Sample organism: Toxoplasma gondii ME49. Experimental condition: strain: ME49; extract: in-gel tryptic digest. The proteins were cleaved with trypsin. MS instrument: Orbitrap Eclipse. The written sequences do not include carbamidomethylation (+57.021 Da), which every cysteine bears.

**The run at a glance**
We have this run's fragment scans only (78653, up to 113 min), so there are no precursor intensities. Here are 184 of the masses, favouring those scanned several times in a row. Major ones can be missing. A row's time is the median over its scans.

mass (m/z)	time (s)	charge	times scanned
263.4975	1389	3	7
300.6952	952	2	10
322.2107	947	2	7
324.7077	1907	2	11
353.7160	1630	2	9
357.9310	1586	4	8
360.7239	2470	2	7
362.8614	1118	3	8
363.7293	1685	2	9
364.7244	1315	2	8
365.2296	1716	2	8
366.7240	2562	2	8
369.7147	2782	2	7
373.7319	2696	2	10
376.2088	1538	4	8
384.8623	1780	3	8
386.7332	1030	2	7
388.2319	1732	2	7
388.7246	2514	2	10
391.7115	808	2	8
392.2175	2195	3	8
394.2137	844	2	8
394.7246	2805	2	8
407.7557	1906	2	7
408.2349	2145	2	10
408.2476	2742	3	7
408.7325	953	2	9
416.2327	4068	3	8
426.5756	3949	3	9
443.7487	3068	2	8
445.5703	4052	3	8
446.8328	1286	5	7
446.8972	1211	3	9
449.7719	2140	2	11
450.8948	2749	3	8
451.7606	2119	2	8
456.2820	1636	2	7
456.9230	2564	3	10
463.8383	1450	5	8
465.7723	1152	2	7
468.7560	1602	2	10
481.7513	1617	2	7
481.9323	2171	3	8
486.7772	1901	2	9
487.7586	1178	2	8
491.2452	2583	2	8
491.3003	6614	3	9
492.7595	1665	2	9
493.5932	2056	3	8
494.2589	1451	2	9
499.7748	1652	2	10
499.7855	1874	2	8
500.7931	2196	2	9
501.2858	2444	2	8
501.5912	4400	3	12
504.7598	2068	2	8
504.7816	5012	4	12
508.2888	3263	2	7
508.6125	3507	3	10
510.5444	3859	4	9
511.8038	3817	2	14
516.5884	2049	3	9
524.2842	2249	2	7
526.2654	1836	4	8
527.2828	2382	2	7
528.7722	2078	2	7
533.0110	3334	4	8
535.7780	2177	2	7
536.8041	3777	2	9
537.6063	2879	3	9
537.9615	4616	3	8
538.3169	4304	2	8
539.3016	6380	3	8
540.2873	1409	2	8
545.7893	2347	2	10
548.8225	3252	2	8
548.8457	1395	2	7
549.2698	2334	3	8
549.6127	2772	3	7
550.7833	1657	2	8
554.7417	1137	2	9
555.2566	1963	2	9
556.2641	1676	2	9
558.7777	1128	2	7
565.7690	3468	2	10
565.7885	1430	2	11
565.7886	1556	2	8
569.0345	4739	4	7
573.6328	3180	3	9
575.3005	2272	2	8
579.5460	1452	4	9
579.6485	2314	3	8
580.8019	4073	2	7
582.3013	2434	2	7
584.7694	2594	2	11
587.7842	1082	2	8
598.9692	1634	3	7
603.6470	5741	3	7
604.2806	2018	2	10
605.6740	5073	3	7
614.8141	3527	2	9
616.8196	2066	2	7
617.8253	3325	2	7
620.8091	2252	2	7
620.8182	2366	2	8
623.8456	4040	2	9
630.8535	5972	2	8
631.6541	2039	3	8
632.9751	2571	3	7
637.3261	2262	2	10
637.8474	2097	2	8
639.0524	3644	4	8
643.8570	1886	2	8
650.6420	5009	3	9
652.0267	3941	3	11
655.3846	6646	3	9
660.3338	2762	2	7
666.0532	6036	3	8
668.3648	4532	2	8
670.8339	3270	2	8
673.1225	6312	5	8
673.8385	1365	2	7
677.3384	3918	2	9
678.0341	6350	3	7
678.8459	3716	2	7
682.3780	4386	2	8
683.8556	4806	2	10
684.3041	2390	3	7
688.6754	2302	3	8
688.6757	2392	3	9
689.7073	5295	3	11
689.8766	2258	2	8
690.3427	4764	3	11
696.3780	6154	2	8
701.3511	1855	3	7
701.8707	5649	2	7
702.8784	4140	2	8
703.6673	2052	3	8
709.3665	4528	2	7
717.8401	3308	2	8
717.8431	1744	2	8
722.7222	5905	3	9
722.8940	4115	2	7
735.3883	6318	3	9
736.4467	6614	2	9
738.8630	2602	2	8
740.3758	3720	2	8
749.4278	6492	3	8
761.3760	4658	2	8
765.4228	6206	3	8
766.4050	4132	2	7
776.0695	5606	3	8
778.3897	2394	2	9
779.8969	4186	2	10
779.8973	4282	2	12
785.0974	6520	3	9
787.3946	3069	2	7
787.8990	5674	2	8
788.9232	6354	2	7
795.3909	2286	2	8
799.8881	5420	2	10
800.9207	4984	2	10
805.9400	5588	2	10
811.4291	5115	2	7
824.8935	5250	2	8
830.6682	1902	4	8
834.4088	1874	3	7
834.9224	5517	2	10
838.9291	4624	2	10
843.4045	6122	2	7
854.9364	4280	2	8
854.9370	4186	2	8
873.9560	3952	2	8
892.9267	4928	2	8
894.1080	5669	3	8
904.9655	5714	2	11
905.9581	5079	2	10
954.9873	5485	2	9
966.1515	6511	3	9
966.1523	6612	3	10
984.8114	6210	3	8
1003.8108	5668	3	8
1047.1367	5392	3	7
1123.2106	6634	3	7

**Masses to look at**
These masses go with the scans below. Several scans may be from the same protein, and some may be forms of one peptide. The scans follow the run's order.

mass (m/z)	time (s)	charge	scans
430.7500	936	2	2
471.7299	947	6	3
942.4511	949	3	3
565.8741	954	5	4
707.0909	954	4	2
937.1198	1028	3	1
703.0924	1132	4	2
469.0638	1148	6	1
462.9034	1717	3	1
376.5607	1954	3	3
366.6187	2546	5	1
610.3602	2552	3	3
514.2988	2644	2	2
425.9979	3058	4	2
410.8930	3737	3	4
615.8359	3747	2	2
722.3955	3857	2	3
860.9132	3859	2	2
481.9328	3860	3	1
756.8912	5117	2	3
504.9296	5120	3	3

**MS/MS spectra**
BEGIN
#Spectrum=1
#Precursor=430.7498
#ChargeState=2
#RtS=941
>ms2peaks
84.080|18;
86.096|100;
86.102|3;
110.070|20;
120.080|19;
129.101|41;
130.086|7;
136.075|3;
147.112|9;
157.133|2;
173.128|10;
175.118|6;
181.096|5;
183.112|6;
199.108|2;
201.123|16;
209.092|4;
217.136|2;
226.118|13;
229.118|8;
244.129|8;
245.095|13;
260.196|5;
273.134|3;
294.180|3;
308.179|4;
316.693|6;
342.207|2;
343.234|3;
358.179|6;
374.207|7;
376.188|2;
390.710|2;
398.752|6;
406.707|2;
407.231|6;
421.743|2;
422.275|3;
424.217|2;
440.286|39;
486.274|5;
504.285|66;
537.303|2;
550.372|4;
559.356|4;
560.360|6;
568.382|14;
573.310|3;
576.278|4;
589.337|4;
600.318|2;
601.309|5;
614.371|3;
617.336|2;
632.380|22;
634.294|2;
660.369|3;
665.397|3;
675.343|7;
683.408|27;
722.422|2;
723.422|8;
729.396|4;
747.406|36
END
Plausible peptides:
- IDKPM[+15.9949]LK [99%]
Source protein: Ribosomal protein RPL8 (RPL8, A0A125YV57)
Fragment annotation:
Imm-K-NH3: 84.080
Imm-L/I: 86.096
y1-H2O: 129.101
y1-NH3: 130.086
y1: 147.112
a2: 201.123
b2: 229.118
internal DK: 244.129
internal PM[+15.9949]: 245.095
y2: 260.196
y5-NH3^2: 308.179
y5^2: 316.693
y6-CH4SO^2: 342.207
y3-CH4SO: 343.234
internal PM[+15.9949]L: 358.179
y6^2: 374.207
parent-CH4SO^2: 398.752
y3: 407.231
parent-H2O^2: 421.743
y4-CH4SO: 440.286
y4-H2O: 486.274
y4: 504.285
b5-CH4SO: 537.303
y5-CH4SO: 568.382
y5: 632.380
y6-CH4SO: 683.408
y6-H2O: 729.396
y6: 747.406

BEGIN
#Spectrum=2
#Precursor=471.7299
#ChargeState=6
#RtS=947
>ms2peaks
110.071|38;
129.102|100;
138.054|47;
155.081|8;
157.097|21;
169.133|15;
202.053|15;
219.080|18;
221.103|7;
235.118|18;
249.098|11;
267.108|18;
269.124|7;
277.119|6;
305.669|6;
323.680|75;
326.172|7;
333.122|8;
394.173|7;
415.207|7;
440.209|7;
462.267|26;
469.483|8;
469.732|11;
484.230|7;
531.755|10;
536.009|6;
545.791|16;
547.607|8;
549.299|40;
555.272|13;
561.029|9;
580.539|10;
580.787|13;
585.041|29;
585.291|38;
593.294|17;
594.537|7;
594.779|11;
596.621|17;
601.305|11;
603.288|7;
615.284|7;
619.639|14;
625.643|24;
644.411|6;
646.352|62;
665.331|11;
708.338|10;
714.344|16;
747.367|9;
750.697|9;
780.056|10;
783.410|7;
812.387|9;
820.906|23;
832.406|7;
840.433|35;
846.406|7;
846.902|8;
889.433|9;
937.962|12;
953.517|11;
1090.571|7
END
Plausible peptides:
- GVAM[+15.9949]NPVEHPHGGGNHQHIGHPSTVSR [99%]
Source protein: Ribosomal protein RPL8 (RPL8, A0A125YV57)
Fragment annotation:
Imm-H: 110.071
a2: 129.102
b2: 157.097
internal AM[+15.9949]: 219.080
internal HP: 235.118
internal EH-H2O: 249.098
internal EH: 267.108
y6^2: 323.680
internal PVE: 326.172
internal AM[+15.9949]N: 333.122
y4: 462.267
y10^2: 545.791
y16^3: 547.607
y5: 549.299
y17^3: 593.294
y11-NH3^2: 601.305
y18^3: 625.643
y6: 646.352
y20^3: 714.344
y21^3: 747.367
y7: 783.410
y16-NH3^2: 812.387
y16^2: 820.906
y8: 840.433
y17^2: 889.433
y18^2: 937.962
y9: 953.517
y10: 1090.571

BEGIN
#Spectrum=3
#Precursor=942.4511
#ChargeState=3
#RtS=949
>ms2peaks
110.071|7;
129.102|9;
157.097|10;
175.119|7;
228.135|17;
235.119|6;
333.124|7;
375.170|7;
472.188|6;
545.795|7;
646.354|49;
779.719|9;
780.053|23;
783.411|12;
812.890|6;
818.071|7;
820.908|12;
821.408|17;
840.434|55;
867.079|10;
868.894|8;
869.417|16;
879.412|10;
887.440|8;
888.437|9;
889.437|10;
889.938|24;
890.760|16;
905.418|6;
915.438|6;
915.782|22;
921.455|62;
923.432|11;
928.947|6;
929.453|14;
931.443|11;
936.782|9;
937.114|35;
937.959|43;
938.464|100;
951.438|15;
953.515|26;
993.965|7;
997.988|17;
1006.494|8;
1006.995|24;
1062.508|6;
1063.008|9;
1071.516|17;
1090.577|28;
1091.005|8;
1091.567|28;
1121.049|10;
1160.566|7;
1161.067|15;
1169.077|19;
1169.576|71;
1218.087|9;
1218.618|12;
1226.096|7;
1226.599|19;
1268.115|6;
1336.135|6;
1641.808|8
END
The same neutral mass as scan 2, at another charge and at about the same time. Recurring here: scan 2's y7, y8, y9, y10, y10^2, y16^2, y17^2 and y18^2.
Plausible peptides:
- GVAM[+15.9949]NPVEHPHGGGNHQHIGHPSTVSR [99%]
Source protein: Ribosomal protein RPL8 (RPL8, A0A125YV57)
Fragment annotation:
Imm-H: 110.071
a2: 129.102
b2: 157.097
y1: 175.119
b3: 228.135
internal AM[+15.9949]N: 333.124
b4: 375.170
b5-NH3: 472.188
y10^2: 545.795
y6: 646.354
y7: 783.411
y16^2: 820.908
y16^2 isotope: 821.408
y8: 840.434
b9-CH4SO: 887.440
b9-CH4SO isotope: 888.437
y17^2: 889.437
y18-H2O^2: 928.947
y18-NH3^2: 929.453
parent-NH3^3: 936.782
y18^2: 937.959
b9: 951.438
y9: 953.515
y19-NH3^2: 997.988
y19^2: 1006.494
y20-NH3^2: 1062.508
y20-NH3^2 isotope: 1063.008
y10: 1090.577
y22-NH3^2: 1160.566
y22-NH3^2 isotope: 1161.067
y22^2: 1169.077
y23^2: 1226.096
y23^2 isotope: 1226.599

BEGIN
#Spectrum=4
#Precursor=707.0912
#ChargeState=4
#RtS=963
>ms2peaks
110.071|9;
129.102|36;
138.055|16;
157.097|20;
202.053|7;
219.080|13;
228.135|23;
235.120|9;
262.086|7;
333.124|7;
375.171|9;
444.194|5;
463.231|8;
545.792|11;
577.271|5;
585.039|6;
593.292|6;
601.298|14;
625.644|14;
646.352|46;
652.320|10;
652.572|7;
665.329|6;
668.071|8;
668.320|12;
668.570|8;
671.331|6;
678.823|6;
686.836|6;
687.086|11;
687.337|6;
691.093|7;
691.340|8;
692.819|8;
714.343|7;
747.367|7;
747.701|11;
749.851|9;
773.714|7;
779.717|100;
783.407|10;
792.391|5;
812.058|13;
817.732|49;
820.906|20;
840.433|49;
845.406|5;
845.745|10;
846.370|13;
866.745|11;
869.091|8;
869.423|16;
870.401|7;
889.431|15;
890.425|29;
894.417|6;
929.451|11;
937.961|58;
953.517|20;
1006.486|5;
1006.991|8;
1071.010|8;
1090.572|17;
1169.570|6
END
Same neutral mass as scan 2, in a different charge state and at about the same time. Shared peaks include scan 2's y10^2, y16^2, y17^2, y17^3, y18^2, y18^3, y20^3 and y21^3.
Plausible peptides:
- GVAM[+15.9949]NPVEHPHGGGNHQHIGHPSTVSR [99%]
Source protein: Ribosomal protein RPL8 (RPL8, A0A125YV57)
Fragment annotation:
Imm-H: 110.071
a2: 129.102
b2: 157.097
internal AM[+15.9949]: 219.080
b3: 228.135
internal HP: 235.120
internal M[+15.9949]N: 262.086
internal AM[+15.9949]N: 333.124
b4: 375.171
internal PVEH: 463.231
y10^2: 545.792
y17^3: 593.292
y18^3: 625.644
y6: 646.352
y25^4: 668.071
y25^4 isotope: 668.320
y25^4 2nd isotope: 668.570
y19^3: 671.331
parent-CH4SO^4: 691.093
parent-CH4SO^4 isotope: 691.340
y20^3: 714.343
y21^3: 747.367
y21^3 isotope: 747.701
y22^3: 779.717
y7: 783.407
y15^2: 792.391
y23^3: 817.732
y16^2: 820.906
y8: 840.433
y24^3: 866.745
y17^2: 889.431
y25^3: 890.425
y18-NH3^2: 929.451
y18^2: 937.961
y9: 953.517
y19^2: 1006.486
y19^2 isotope: 1006.991
y20^2: 1071.010
y10: 1090.572

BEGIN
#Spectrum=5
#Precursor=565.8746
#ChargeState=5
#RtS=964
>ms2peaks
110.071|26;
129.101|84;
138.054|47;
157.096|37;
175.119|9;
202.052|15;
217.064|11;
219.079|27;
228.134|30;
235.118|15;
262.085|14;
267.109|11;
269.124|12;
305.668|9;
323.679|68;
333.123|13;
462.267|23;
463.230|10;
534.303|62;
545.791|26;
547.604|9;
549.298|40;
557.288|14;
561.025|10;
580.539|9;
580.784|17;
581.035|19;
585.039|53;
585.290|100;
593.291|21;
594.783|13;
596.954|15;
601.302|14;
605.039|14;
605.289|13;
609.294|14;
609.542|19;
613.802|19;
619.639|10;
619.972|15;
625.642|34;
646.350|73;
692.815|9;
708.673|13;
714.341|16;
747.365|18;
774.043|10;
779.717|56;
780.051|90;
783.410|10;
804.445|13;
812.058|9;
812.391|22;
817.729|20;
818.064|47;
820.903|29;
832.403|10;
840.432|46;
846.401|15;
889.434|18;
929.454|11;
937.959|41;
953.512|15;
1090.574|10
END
The same neutral mass as scan 2, at another charge and at about the same time. The peaks in common include scan 2's y16^2, y16^3, y17^2, y17^3, y18^2, y18^3, y20^3 and y21^3.
Plausible peptides:
- GVAM[+15.9949]NPVEHPHGGGNHQHIGHPSTVSR [99%]
Source protein: Ribosomal protein RPL8 (RPL8, A0A125YV57)
Fragment annotation:
Imm-H: 110.071
a2: 129.101
b2: 157.096
y1: 175.119
internal AM[+15.9949]: 219.079
b3: 228.134
internal HP: 235.118
internal M[+15.9949]N: 262.085
internal EH: 267.109
y6^2: 323.679
internal AM[+15.9949]N: 333.123
y4: 462.267
internal PVEH: 463.230
y10^2: 545.791
y16^3: 547.604
y5: 549.298
y17^3: 593.291
y11-NH3^2: 601.302
y18^3: 625.642
y6: 646.350
y20^3: 714.341
y21^3: 747.365
y22^3: 779.717
y22^3 isotope: 780.051
y7: 783.410
y16-NH3^2: 812.391
y23^3: 817.729
y23^3 isotope: 818.064
y16^2: 820.903
y8: 840.432
y17^2: 889.434
y18-NH3^2: 929.454
y18^2: 937.959
y9: 953.512
y10: 1090.574

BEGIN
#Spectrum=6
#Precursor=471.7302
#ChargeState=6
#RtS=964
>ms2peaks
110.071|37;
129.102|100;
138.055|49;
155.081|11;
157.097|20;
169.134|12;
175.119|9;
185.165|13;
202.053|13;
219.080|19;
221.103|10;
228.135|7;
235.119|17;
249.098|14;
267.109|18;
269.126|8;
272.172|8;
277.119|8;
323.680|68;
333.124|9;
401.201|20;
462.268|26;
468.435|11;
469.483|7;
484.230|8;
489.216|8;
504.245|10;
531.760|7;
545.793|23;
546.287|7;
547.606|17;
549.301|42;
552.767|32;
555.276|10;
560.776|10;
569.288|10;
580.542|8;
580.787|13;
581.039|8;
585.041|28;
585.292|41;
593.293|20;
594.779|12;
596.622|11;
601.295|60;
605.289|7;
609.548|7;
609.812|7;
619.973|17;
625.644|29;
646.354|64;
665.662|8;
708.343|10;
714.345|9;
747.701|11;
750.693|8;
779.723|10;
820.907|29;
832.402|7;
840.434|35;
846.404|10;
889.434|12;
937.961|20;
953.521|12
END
The same neutral mass as scan 5, at another charge and at about the same time. Shared peaks include scan 5's y16^2, y16^3, y17^2, y17^3, y18^2, y18^3, y20^3 and y22^3.
Plausible peptides:
- GVAM[+15.9949]NPVEHPHGGGNHQHIGHPSTVSR [99%]
Source protein: Ribosomal protein RPL8 (RPL8, A0A125YV57)
Fragment annotation:
Imm-H: 110.071
a2: 129.102
b2: 157.097
y1: 175.119
internal AM[+15.9949]: 219.080
b3: 228.135
internal HP: 235.119
internal EH-H2O: 249.098
internal EH: 267.109
y6^2: 323.680
internal AM[+15.9949]N: 333.124
y4: 462.268
b5: 489.216
y10^2: 545.793
y16^3: 547.606
y5: 549.301
y17^3: 593.293
y18^3: 625.644
y6: 646.354
y20^3: 714.345
y22^3: 779.723
y16^2: 820.907
y8: 840.434
y17^2: 889.434
y18^2: 937.961
y9: 953.521

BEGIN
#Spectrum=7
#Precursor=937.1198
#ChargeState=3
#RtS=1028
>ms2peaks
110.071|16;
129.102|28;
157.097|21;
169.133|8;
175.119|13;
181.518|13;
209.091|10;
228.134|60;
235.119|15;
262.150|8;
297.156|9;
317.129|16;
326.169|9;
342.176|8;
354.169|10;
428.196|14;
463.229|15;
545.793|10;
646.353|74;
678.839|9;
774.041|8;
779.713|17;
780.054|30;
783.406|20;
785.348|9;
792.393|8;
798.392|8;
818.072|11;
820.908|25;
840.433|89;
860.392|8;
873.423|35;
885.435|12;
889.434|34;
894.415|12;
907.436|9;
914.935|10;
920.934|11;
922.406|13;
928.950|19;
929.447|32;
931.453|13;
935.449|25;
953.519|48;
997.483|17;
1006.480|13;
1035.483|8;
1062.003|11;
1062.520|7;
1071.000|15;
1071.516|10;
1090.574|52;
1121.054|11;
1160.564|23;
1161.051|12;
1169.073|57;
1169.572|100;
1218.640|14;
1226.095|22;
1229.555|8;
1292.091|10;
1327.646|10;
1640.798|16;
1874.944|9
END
Against scan 3, this peptide measures about 15.99 Da lighter. Shared peaks include scan 3's y9, y10, y10^2, y16^2, y17^2, y19^2, y22^2 and y23^2. Moved by the same mass: scan 3's b9 to 935.449.
Plausible peptides:
- GVAMNPVEHPHGGGNHQHIGHPSTVSR [99%]
Source protein: Ribosomal protein RPL8 (RPL8, A0A125YV57)
Fragment annotation:
Imm-H: 110.071
a2: 129.102
b2: 157.097
y1: 175.119
b3: 228.134
internal HP: 235.119
y2: 262.150
internal AMN: 317.129
internal PVE: 326.169
internal PVEH: 463.229
y10^2: 545.793
y6: 646.353
y7: 783.406
y15^2: 792.393
b8: 798.392
y16^2: 820.908
y8: 840.433
b17^2: 860.392
y17^2: 889.434
y18-H2O^2: 928.950
y18-NH3^2: 929.447
parent-NH3^3: 931.453
b9: 935.449
y9: 953.519
y19-H2O^2: 997.483
y19^2: 1006.480
y20-H2O^2: 1062.003
y20^2: 1071.000
y10: 1090.574
y22-NH3^2: 1160.564
y22^2: 1169.073
y22^2 isotope: 1169.572
y11: 1218.640
y23^2: 1226.095
y16: 1640.798

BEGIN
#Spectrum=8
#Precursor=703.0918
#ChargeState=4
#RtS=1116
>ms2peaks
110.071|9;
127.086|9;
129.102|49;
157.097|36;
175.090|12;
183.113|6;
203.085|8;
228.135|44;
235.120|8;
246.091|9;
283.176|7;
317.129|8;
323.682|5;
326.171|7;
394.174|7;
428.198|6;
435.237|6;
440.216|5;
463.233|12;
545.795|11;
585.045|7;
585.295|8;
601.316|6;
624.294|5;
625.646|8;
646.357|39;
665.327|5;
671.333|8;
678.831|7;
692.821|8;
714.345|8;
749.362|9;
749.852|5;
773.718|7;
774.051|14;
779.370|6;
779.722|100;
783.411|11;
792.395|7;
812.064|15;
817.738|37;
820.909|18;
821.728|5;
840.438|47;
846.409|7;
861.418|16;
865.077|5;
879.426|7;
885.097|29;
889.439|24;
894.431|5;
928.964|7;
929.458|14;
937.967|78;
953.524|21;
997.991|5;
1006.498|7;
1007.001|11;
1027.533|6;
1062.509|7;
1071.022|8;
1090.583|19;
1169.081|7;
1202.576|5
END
The same neutral mass as scan 7, in a different charge state. Recurring here: scan 7's y10, y10^2, y15^2, y16^2, y17^2, y19^2, y20^2 and y22^2.
Plausible peptides:
- GVAMNPVEHPHGGGNHQHIGHPSTVSR [99%]
Source protein: Ribosomal protein RPL8 (RPL8, A0A125YV57)
Fragment annotation:
Imm-H: 110.071
a2: 129.102
b2: 157.097
internal AM-CO: 175.090
internal AM: 203.085
b3: 228.135
internal HP: 235.120
internal MN: 246.091
internal AMN: 317.129
y6^2: 323.682
internal PVE: 326.171
internal NPVE: 440.216
internal PVEH: 463.233
y10^2: 545.795
y11-NH3^2: 601.316
y18^3: 625.646
y6: 646.357
y19^3: 671.333
y20^3: 714.345
y22^3: 779.722
y7: 783.411
y15^2: 792.395
y23^3: 817.738
y16^2: 820.909
y8: 840.438
y24^3: 861.418
y25^3: 885.097
y17^2: 889.439
y18-H2O^2: 928.964
y18-NH3^2: 929.458
y18^2: 937.967
y9: 953.524
y19-NH3^2: 997.991
y19^2: 1006.498
y19^2 isotope: 1007.001
y20-NH3^2: 1062.509
y20^2: 1071.022
y10: 1090.583
y22^2: 1169.081

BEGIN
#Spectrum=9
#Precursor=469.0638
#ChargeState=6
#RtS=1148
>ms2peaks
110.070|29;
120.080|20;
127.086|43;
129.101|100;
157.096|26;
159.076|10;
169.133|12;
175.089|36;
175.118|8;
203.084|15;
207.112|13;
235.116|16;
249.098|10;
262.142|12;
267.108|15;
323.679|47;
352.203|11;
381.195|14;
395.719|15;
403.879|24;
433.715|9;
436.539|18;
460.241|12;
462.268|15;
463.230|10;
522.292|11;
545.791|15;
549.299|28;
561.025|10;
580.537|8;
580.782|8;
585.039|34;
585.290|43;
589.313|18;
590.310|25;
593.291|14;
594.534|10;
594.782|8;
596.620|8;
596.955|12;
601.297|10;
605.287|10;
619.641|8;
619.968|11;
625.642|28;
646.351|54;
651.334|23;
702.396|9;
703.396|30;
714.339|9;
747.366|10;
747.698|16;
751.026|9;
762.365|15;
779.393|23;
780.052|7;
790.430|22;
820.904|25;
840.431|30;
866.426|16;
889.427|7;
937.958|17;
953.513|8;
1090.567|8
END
The same neutral mass as scan 8, at another charge. Recurring here: that scan's y9, y10, y10^2, y16^2, y17^2, y18^2, y18^3 and y20^3.
Plausible peptides:
- GVAMNPVEHPHGGGNHQHIGHPSTVSR [99%]
Source protein: Ribosomal protein RPL8 (RPL8, A0A125YV57)
Fragment annotation:
Imm-H: 110.070
a2: 129.101
b2: 157.096
internal AM-CO: 175.089
y1: 175.118
internal AM: 203.084
internal EH-H2O: 249.098
internal EH: 267.108
y6^2: 323.679
y4: 462.268
internal PVEH: 463.230
y10^2: 545.791
y5: 549.299
y17^3: 593.291
y18^3: 625.642
y6: 646.351
b7-H2O: 651.334
y20^3: 714.339
y21^3: 747.366
y21^3 isotope: 747.698
y16^2: 820.904
y8: 840.431
y17^2: 889.427
y18^2: 937.958
y9: 953.513
y10: 1090.567

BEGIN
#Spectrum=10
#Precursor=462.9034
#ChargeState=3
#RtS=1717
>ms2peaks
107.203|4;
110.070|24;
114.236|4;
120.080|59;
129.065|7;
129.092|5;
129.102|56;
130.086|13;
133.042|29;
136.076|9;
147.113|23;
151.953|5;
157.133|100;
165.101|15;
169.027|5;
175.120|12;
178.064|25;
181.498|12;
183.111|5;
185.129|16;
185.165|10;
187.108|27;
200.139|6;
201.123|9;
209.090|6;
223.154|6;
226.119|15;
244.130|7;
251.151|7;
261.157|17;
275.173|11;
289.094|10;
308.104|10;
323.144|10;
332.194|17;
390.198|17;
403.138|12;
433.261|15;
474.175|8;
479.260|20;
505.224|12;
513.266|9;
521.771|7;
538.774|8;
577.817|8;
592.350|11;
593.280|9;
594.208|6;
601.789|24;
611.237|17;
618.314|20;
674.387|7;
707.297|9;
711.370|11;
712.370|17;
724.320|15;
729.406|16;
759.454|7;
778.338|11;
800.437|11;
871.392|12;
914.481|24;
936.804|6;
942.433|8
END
Plausible peptides:
- AICQNAHLFANK [99%]
Source protein: Histone arginine methyltransferase PRMT1 (PRMT1, A0A125YYW8)
Fragment annotation:
Imm-H: 110.070
Imm-F: 120.080
y1-H2O: 129.102
y1-NH3: 130.086
Imm-C(cam): 133.042
y1: 147.113
a2: 157.133
b2: 185.129
internal HL-CO: 223.154
y2-NH3: 244.130
internal HL: 251.151
y2: 261.157
internal CQ: 289.094
internal NAH: 323.144
y3: 332.194
internal CQN: 403.138
internal CQNA: 474.175
y4: 479.260
y9-NH3^2: 513.266
y9^2: 521.771
y5: 592.350
y10-NH3^2: 593.280
y10^2: 601.789
y6-NH3: 712.370
y6: 729.406
b7-NH3: 778.338
y7: 800.437
y8: 914.481

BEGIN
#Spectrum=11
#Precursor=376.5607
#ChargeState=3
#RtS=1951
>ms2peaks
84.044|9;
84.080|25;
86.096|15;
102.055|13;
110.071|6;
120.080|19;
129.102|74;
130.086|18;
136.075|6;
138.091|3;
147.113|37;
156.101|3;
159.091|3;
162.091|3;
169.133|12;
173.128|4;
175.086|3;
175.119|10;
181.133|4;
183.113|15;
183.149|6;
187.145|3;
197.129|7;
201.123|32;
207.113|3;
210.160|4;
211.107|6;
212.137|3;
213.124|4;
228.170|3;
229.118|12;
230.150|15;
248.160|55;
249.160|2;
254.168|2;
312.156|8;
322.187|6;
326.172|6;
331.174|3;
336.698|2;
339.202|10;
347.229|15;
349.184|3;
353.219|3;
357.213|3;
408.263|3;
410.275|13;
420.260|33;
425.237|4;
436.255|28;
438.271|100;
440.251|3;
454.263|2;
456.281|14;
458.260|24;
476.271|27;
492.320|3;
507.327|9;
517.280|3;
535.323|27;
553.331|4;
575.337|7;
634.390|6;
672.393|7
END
Plausible peptides:
- EVKVPVEVTK [99%]
Source protein: Alveolin domain containing intermediate filament IMC12 (IMC12, A0A125YQN0)
Fragment annotation:
Imm-E-H2O: 84.044
Imm-K-NH3: 84.080
a1: 102.055
y1-H2O: 129.102
y1-NH3: 130.086
y1: 147.113
internal VP-CO: 169.133
internal VP: 197.129
a2: 201.123
b2-H2O: 211.107
internal VK: 228.170
b2: 229.118
y2-H2O: 230.150
y2: 248.160
internal PVE: 326.172
y6^2: 336.698
b3-H2O: 339.202
y3: 347.229
b3: 357.213
internal VPVE: 425.237
b4-H2O: 438.271
b4: 456.281
y4-H2O: 458.260
y4: 476.271
b5-H2O: 535.323
b5: 553.331
y5: 575.337
b6-H2O: 634.390
y6: 672.393

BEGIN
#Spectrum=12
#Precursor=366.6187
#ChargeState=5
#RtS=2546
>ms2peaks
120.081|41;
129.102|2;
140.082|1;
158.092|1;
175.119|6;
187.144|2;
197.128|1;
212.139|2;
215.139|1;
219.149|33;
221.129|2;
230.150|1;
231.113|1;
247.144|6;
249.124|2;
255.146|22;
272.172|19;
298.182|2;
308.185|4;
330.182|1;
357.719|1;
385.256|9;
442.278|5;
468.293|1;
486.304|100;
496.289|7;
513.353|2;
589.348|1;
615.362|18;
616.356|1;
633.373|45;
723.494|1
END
Plausible peptides:
- KVEVEGVHEVPIIKPR [90%]
Source protein: Alveolin domain containing intermediate filament IMC12 (IMC12, A0A125YQN0)
Fragment annotation:
y1-NH3: 158.092
y1: 175.119
y2-NH3: 255.146
y2: 272.172
y4: 513.353
y6: 723.494

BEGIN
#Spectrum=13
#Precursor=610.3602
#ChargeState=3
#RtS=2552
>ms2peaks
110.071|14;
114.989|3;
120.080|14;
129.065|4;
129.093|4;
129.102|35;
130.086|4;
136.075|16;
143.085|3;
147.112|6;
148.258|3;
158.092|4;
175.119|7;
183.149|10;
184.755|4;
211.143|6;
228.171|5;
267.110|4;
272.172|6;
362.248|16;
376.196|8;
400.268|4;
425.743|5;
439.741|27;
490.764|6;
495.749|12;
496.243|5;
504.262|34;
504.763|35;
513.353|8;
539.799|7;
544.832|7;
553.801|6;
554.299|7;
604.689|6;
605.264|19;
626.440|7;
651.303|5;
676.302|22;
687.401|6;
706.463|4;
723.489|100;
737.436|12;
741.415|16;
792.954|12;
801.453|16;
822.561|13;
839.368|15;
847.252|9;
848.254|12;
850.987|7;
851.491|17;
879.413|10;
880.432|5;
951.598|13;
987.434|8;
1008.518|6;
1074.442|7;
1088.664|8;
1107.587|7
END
Same neutral mass as scan 12, at another charge and at about the same time. The peaks in common include scan 12's y1, y2, y4 and y6.
Plausible peptides:
- KVEVEGVHEVPIIKPR [99%]
Source protein: Alveolin domain containing intermediate filament IMC12 (IMC12, A0A125YQN0)
Fragment annotation:
Imm-H: 110.071
y1-NH3: 158.092
y1: 175.119
b2-NH3: 211.143
b2: 228.171
internal HE: 267.110
y2: 272.172
y6^2: 362.248
y3: 400.268
b8^2: 439.741
b9-NH3^2: 495.749
b9^2: 504.262
b9^2 isotope: 504.763
y4: 513.353
y9^2: 544.832
b10^2: 553.801
b10^2 isotope: 554.299
parent-NH3^3: 604.689
y5: 626.440
y12^2: 687.401
y6-NH3: 706.463
y6: 723.489
b7: 741.415
y14-NH3^2: 792.954
y14^2: 801.453
y7: 822.561
y15^2: 850.987
y8: 951.598
y9: 1088.664

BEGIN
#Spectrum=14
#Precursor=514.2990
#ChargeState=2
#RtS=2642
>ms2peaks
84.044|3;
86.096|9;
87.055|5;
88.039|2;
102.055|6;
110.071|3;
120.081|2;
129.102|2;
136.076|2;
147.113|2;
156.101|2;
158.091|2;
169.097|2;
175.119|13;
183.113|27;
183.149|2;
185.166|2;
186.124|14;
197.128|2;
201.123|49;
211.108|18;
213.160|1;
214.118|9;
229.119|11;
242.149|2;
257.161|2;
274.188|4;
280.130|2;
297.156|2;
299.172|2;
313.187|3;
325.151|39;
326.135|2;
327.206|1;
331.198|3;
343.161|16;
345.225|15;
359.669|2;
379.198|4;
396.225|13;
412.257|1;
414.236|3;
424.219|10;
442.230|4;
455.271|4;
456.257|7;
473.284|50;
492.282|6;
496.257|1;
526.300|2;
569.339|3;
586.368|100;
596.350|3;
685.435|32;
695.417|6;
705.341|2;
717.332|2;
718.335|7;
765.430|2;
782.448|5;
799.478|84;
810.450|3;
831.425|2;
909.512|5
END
Plausible peptides:
- EVNVIQAVR [99%]
Source protein: Alveolin domain containing intermediate filament IMC12 (IMC12, A0A125YQN0)
Fragment annotation:
Imm-E-H2O: 84.044
Imm-L/I: 86.096
Imm-N: 87.055
a1: 102.055
y1-NH3: 158.091
y1: 175.119
internal VI-CO: 185.166
internal VN-CO: 186.124
a2: 201.123
b2-H2O: 211.108
internal VI: 213.160
internal VN: 214.118
b2: 229.119
internal IQ: 242.149
y2-NH3: 257.161
y2: 274.188
internal QAV: 299.172
internal VNV: 313.187
b3-H2O: 325.151
b3-NH3: 326.135
internal NVI: 327.206
b3: 343.161
y3: 345.225
internal VIQA: 412.257
a4: 414.236
b4-H2O: 424.219
b4: 442.230
y4-H2O: 455.271
y4-NH3: 456.257
y4: 473.284
y5-NH3: 569.339
y5: 586.368
y6: 685.435
y7-NH3: 782.448
y7: 799.478

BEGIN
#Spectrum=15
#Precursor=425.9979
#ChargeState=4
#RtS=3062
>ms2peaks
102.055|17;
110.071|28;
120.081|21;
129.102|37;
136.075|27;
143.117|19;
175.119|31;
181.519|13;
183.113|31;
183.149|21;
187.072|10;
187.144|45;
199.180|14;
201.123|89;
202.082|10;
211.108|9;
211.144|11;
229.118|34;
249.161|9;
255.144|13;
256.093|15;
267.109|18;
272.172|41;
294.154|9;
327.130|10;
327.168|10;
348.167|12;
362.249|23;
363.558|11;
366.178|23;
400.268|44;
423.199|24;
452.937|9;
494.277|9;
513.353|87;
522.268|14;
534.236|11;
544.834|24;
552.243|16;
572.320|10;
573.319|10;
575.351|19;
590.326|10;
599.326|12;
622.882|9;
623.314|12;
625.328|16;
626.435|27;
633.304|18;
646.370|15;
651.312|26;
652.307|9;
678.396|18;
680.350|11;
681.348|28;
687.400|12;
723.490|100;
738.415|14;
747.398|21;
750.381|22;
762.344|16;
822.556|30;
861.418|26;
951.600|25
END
Relative to scan 12, this peptide measures about 128.09 Da lighter. Shared peaks include that scan's y1, y2, y4 and y6.
Plausible peptides:
- VEVEGVHEVPIIKPR [99%]
Source protein: Alveolin domain containing intermediate filament IMC12 (IMC12, A0A125YQN0)
Fragment annotation:
Imm-E: 102.055
Imm-H: 110.071
y1: 175.119
internal PI-CO: 183.149
internal EG: 187.072
a2: 201.123
b2-H2O: 211.108
internal PI: 211.144
b2: 229.118
y2-NH3: 255.144
internal HE: 267.109
y2: 272.172
internal GVH: 294.154
internal VHE-H2O: 348.167
y6^2: 362.249
y9^3: 363.558
internal VHE: 366.178
y3: 400.268
internal EGVH: 423.199
y4: 513.353
y9^2: 544.834
y11^2: 622.882
y5: 626.435
y12-H2O^2: 678.396
y12^2: 687.400
y6: 723.490
b7: 750.381
y7: 822.556
b8-H2O: 861.418
y8: 951.600

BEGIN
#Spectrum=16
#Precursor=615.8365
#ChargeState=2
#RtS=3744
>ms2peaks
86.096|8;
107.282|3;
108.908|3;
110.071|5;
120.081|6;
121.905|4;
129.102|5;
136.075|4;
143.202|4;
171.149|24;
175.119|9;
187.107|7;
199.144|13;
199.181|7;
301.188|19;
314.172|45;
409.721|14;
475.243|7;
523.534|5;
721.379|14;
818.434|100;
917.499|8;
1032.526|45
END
Plausible peptides:
- VVDVPFVHYR [99%]
Source protein: Alveolin domain containing intermediate filament IMC12 (IMC12, A0A125YQN0)
Fragment annotation:
Imm-H: 110.071
Imm-F: 120.081
Imm-Y: 136.075
a2: 171.149
y1: 175.119
b2: 199.144
b3: 314.172
y6^2: 409.721
y3: 475.243
y5: 721.379
y6: 818.434
y7: 917.499
y8: 1032.526

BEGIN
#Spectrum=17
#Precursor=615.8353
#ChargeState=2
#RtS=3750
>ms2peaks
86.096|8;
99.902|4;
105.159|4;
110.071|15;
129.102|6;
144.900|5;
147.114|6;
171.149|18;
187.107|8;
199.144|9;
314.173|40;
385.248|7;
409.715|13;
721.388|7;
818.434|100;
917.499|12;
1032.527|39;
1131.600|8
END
The same precursor as scan 16 and at about the same time. Recurring here: that scan's b2, b3, y5, y6, y6^2, y7 and y8.
Plausible peptides:
- VVDVPFVHYR [99%]
Source protein: Alveolin domain containing intermediate filament IMC12 (IMC12, A0A125YQN0)
Fragment annotation:
Imm-H: 110.071
a2: 171.149
b2: 199.144
b3: 314.173
y6^2: 409.715
y5: 721.388
y6: 818.434
y7: 917.499
y8: 1032.527
y9: 1131.600

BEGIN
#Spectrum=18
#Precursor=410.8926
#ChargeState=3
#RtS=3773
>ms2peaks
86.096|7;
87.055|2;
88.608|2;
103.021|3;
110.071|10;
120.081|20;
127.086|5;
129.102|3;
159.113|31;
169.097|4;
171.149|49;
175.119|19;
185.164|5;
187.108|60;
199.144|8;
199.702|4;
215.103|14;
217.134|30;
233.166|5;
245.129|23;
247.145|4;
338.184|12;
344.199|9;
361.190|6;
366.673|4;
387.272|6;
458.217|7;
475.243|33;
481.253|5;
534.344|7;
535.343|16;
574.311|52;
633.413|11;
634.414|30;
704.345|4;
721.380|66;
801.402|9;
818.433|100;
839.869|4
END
Same neutral mass as scan 17, at another charge and at about the same time. Recurring here: scan 17's b2, y5 and y6.
Plausible peptides:
- VVDVPFVHYR [99%]
Source protein: Alveolin domain containing intermediate filament IMC12 (IMC12, A0A125YQN0)
Fragment annotation:
Imm-H: 110.071
Imm-F: 120.081
a2: 171.149
y1: 175.119
internal VD-CO: 187.108
b2: 199.144
internal VD: 215.103
internal PF-CO: 217.134
internal PF: 245.129
internal FV: 247.145
y2: 338.184
internal VPF: 344.199
y5^2: 361.190
y3-NH3: 458.217
y3: 475.243
y4: 574.311
y5: 721.380
y6-NH3: 801.402
y6: 818.433

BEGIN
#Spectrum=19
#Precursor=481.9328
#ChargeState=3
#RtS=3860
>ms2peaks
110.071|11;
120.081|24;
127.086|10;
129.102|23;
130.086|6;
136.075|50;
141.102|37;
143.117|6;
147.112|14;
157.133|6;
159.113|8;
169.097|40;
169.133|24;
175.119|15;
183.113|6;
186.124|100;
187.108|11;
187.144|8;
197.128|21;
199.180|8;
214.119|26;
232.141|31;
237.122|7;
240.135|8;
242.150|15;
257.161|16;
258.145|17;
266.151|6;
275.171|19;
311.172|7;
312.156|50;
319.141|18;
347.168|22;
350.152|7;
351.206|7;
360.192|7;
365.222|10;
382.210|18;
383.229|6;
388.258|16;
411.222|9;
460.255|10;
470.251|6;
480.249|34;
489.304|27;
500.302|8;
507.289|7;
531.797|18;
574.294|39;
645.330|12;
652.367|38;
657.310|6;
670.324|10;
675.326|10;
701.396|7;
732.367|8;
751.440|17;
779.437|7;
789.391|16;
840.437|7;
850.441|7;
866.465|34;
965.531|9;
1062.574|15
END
Plausible peptides:
- NVPAPVDVYTIQK [99%]
Source protein: Alveolin domain containing intermediate filament IMC12 (IMC12, A0A125YQN0)
Fragment annotation:
y1-H2O: 129.102
y1-NH3: 130.086
Imm-Y: 136.075
y1: 147.112
a2: 186.124
b2: 214.119
y2-H2O: 257.161
y2-NH3: 258.145
internal PAP: 266.151
y2: 275.171
b3: 311.172
internal PVD: 312.156
internal VPAP: 365.222
b4: 382.210
y3: 388.258
internal PVDV: 411.222
internal PAPVD: 480.249
y4: 489.304
y9^2: 531.797
y5: 652.367
y6: 751.440
y7: 866.465
y8: 965.531
y9: 1062.574

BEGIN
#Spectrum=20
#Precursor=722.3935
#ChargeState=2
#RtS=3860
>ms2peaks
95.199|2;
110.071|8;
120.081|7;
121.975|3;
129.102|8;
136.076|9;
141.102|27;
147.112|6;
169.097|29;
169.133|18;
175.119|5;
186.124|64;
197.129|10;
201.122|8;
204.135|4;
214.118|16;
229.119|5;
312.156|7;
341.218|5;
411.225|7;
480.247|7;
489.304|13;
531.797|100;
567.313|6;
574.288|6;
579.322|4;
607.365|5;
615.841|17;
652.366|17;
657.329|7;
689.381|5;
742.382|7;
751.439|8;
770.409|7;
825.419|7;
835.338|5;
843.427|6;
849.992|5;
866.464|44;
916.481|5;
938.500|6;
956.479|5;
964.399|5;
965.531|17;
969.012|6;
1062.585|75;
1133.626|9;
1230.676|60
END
The same neutral mass as scan 19, in a different charge state and at about the same time. Recurring here: scan 19's y1, y4, y5, y6, y7, y8, y9 and y9^2.
Plausible peptides:
- NVPAPVDVYTIQK [99%]
Source protein: Alveolin domain containing intermediate filament IMC12 (IMC12, A0A125YQN0)
Fragment annotation:
y1-H2O: 129.102
Imm-Y: 136.076
internal PA-CO: 141.102
y1: 147.112
internal PA: 169.097
internal VP-CO: 169.133
a2: 186.124
internal VP: 197.129
b2: 214.118
internal PVD: 312.156
internal PVDV: 411.225
internal PAPVD: 480.247
y4: 489.304
y9^2: 531.797
y10^2: 567.313
internal PVDVY: 574.288
y11^2: 615.841
y5: 652.366
y6: 751.439
y7: 866.464
y8: 965.531
y9: 1062.585
y10: 1133.626
y11: 1230.676

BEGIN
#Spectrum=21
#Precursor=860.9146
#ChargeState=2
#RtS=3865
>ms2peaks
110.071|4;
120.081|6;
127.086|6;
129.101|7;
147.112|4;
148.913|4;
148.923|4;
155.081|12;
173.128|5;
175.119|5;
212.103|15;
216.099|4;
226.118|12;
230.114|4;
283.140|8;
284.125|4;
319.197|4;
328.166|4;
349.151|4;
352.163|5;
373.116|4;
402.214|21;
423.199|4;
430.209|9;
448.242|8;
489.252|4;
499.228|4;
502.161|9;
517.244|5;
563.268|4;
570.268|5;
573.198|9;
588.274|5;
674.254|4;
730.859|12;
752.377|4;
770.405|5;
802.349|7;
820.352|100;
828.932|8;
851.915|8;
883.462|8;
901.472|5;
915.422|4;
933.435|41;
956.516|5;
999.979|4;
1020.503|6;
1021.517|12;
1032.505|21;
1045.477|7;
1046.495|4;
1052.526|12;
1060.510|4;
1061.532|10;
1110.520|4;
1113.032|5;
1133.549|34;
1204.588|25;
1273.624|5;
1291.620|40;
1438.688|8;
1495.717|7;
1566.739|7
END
Plausible peptides:
- GPAGFSATVLPCDEATK [99%]
Source protein: Histone arginine methyltransferase PRMT1 (PRMT1, A0A125YYW8)
Fragment annotation:
Imm-F: 120.081
a2: 127.086
y1-H2O: 129.101
y1: 147.112
b2: 155.081
b3: 226.118
b4: 283.140
y3: 319.197
internal PCD: 373.116
a5: 402.214
b5: 430.209
y4: 448.242
b6-H2O: 499.228
internal PCDE: 502.161
b6: 517.244
y5: 563.268
b7-H2O: 570.268
internal PCDEA: 573.198
b7: 588.274
y7-H2O: 802.349
y7: 820.352
parent-H2O^2: 851.915
b10-H2O: 883.462
b10: 901.472
y8-H2O: 915.422
y8: 933.435
y9: 1032.505
y10: 1133.549
y11: 1204.588
y12-H2O: 1273.624
y12: 1291.620
y13: 1438.688
y14: 1495.717
y15: 1566.739

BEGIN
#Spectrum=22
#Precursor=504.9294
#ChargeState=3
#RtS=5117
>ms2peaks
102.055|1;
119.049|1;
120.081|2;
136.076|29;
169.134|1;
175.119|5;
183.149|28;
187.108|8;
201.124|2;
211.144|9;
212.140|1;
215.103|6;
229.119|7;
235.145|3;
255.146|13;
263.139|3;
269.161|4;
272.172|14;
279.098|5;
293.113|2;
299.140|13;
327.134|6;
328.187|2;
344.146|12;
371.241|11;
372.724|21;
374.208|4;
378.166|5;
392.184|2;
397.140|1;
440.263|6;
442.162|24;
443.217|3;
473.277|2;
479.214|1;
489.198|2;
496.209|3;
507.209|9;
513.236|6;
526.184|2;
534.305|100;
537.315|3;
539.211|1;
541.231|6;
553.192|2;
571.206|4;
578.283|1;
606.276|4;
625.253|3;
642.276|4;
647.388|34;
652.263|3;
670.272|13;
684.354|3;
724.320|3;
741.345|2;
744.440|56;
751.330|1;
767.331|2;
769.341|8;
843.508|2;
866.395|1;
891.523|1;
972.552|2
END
Plausible peptides:
- YYDVEVPIYVPR [99%]
Source protein: Alveolin domain containing intermediate filament IMC12 (IMC12, A0A125YQN0)
Fragment annotation:
Imm-E: 102.055
Imm-Y: 136.076
y1: 175.119
internal PI-CO: 183.149
internal DV-CO: 187.108
internal VE-CO: 201.124
internal PI: 211.144
internal DV: 215.103
internal VE: 229.119
internal YV-CO: 235.145
y2-NH3: 255.146
internal YV: 263.139
y2: 272.172
internal YD: 279.098
a2: 299.140
b2: 327.134
internal VEV: 328.187
internal DVE: 344.146
y3: 371.241
y6^2: 372.724
internal PIY: 374.208
internal YDV: 378.166
b3: 442.162
internal DVEV: 443.217
internal VPIY: 473.277
internal YDVE: 507.209
a4: 513.236
y4: 534.305
b4: 541.231
a5: 642.276
y5: 647.388
b5-H2O: 652.263
b5: 670.272
a6: 741.345
y6: 744.440
b6-H2O: 751.330
b6: 769.341
y7: 843.508
b7: 866.395
y8: 972.552

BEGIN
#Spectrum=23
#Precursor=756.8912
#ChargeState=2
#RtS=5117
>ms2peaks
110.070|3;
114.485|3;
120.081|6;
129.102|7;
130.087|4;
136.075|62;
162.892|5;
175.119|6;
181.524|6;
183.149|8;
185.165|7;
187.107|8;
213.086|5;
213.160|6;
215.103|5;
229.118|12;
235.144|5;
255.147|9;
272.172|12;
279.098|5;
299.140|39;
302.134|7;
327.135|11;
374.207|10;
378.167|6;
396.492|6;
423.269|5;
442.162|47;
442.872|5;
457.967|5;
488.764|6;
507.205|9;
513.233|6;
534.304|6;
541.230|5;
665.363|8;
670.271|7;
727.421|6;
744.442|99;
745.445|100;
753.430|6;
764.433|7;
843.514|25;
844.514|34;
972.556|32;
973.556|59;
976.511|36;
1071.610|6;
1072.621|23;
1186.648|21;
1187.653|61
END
The same neutral mass as scan 22, in a different charge state and at about the same time. The peaks in common include scan 22's b4, b5, y1, y2, y4, y6, y7 and y8.
Plausible peptides:
- YYDVEVPIYVPR [99%]
Source protein: Alveolin domain containing intermediate filament IMC12 (IMC12, A0A125YQN0)
Fragment annotation:
Imm-Y: 136.075
y1: 175.119
internal DV-CO: 187.107
internal DV: 215.103
internal VE: 229.118
y2-NH3: 255.147
y2: 272.172
internal YD: 279.098
a2: 299.140
b2: 327.135
internal PIY: 374.207
internal YDV: 378.167
b3: 442.162
a4: 513.233
y4: 534.304
b4: 541.230
b5: 670.271
y6-NH3: 727.421
y6: 744.442
y7: 843.514
y8: 972.556
y10: 1186.648
Likely also present: LVNNIAQVVNNDPDVNQYLK/3 at m/z 757.39, with b2 213.160, y5 665.363, b7 753.430, y6 764.433, y8 976.511

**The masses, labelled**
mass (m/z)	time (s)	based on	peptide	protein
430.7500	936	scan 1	IDKPM[+15.9949]LK	RPL8
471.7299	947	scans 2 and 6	GVAM[+15.9949]NPVEHPHGGGNHQHIGHPSTVSR	RPL8
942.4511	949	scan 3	GVAM[+15.9949]NPVEHPHGGGNHQHIGHPSTVSR	RPL8
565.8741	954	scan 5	GVAM[+15.9949]NPVEHPHGGGNHQHIGHPSTVSR	RPL8
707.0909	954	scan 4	GVAM[+15.9949]NPVEHPHGGGNHQHIGHPSTVSR	RPL8
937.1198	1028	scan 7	GVAMNPVEHPHGGGNHQHIGHPSTVSR	RPL8
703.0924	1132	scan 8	GVAMNPVEHPHGGGNHQHIGHPSTVSR	RPL8
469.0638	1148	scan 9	GVAMNPVEHPHGGGNHQHIGHPSTVSR	RPL8
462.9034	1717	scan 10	AICQNAHLFANK	PRMT1
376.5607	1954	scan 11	EVKVPVEVTK	IMC12
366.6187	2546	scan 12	KVEVEGVHEVPIIKPR	IMC12
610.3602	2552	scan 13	KVEVEGVHEVPIIKPR	IMC12
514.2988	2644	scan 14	EVNVIQAVR	IMC12
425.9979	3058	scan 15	VEVEGVHEVPIIKPR	IMC12
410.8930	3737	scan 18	VVDVPFVHYR	IMC12
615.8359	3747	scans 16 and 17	VVDVPFVHYR	IMC12
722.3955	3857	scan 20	NVPAPVDVYTIQK	IMC12
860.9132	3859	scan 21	GPAGFSATVLPCDEATK	PRMT1
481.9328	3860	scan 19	NVPAPVDVYTIQK	IMC12
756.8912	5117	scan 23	YYDVEVPIYVPR	IMC12
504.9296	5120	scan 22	YYDVEVPIYVPR	IMC12

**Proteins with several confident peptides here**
- Scans 1, 2, 3, 4, 5, 6, 7, 8 and 9: 2 peptides of Ribosomal protein RPL8 (RPL8, A0A125YV57). These scans cover residues 175-181 and 201-227 of its 260 residues.
- Scans 10 and 21: 2 peptides of Histone arginine methyltransferase PRMT1 (PRMT1, A0A125YYW8). These scans cover residues 35-51 and 98-109 of its 392 residues.
- Scans 11, 12, 13, 14, 15, 16, 17, 18, 19, 20, 22 and 23: 7 peptides of Alveolin domain containing intermediate filament IMC12 (IMC12, A0A125YQN0). These scans cover residues 37-46, 53-62, 67-91, 93-105 and 115-126 of its 277 residues.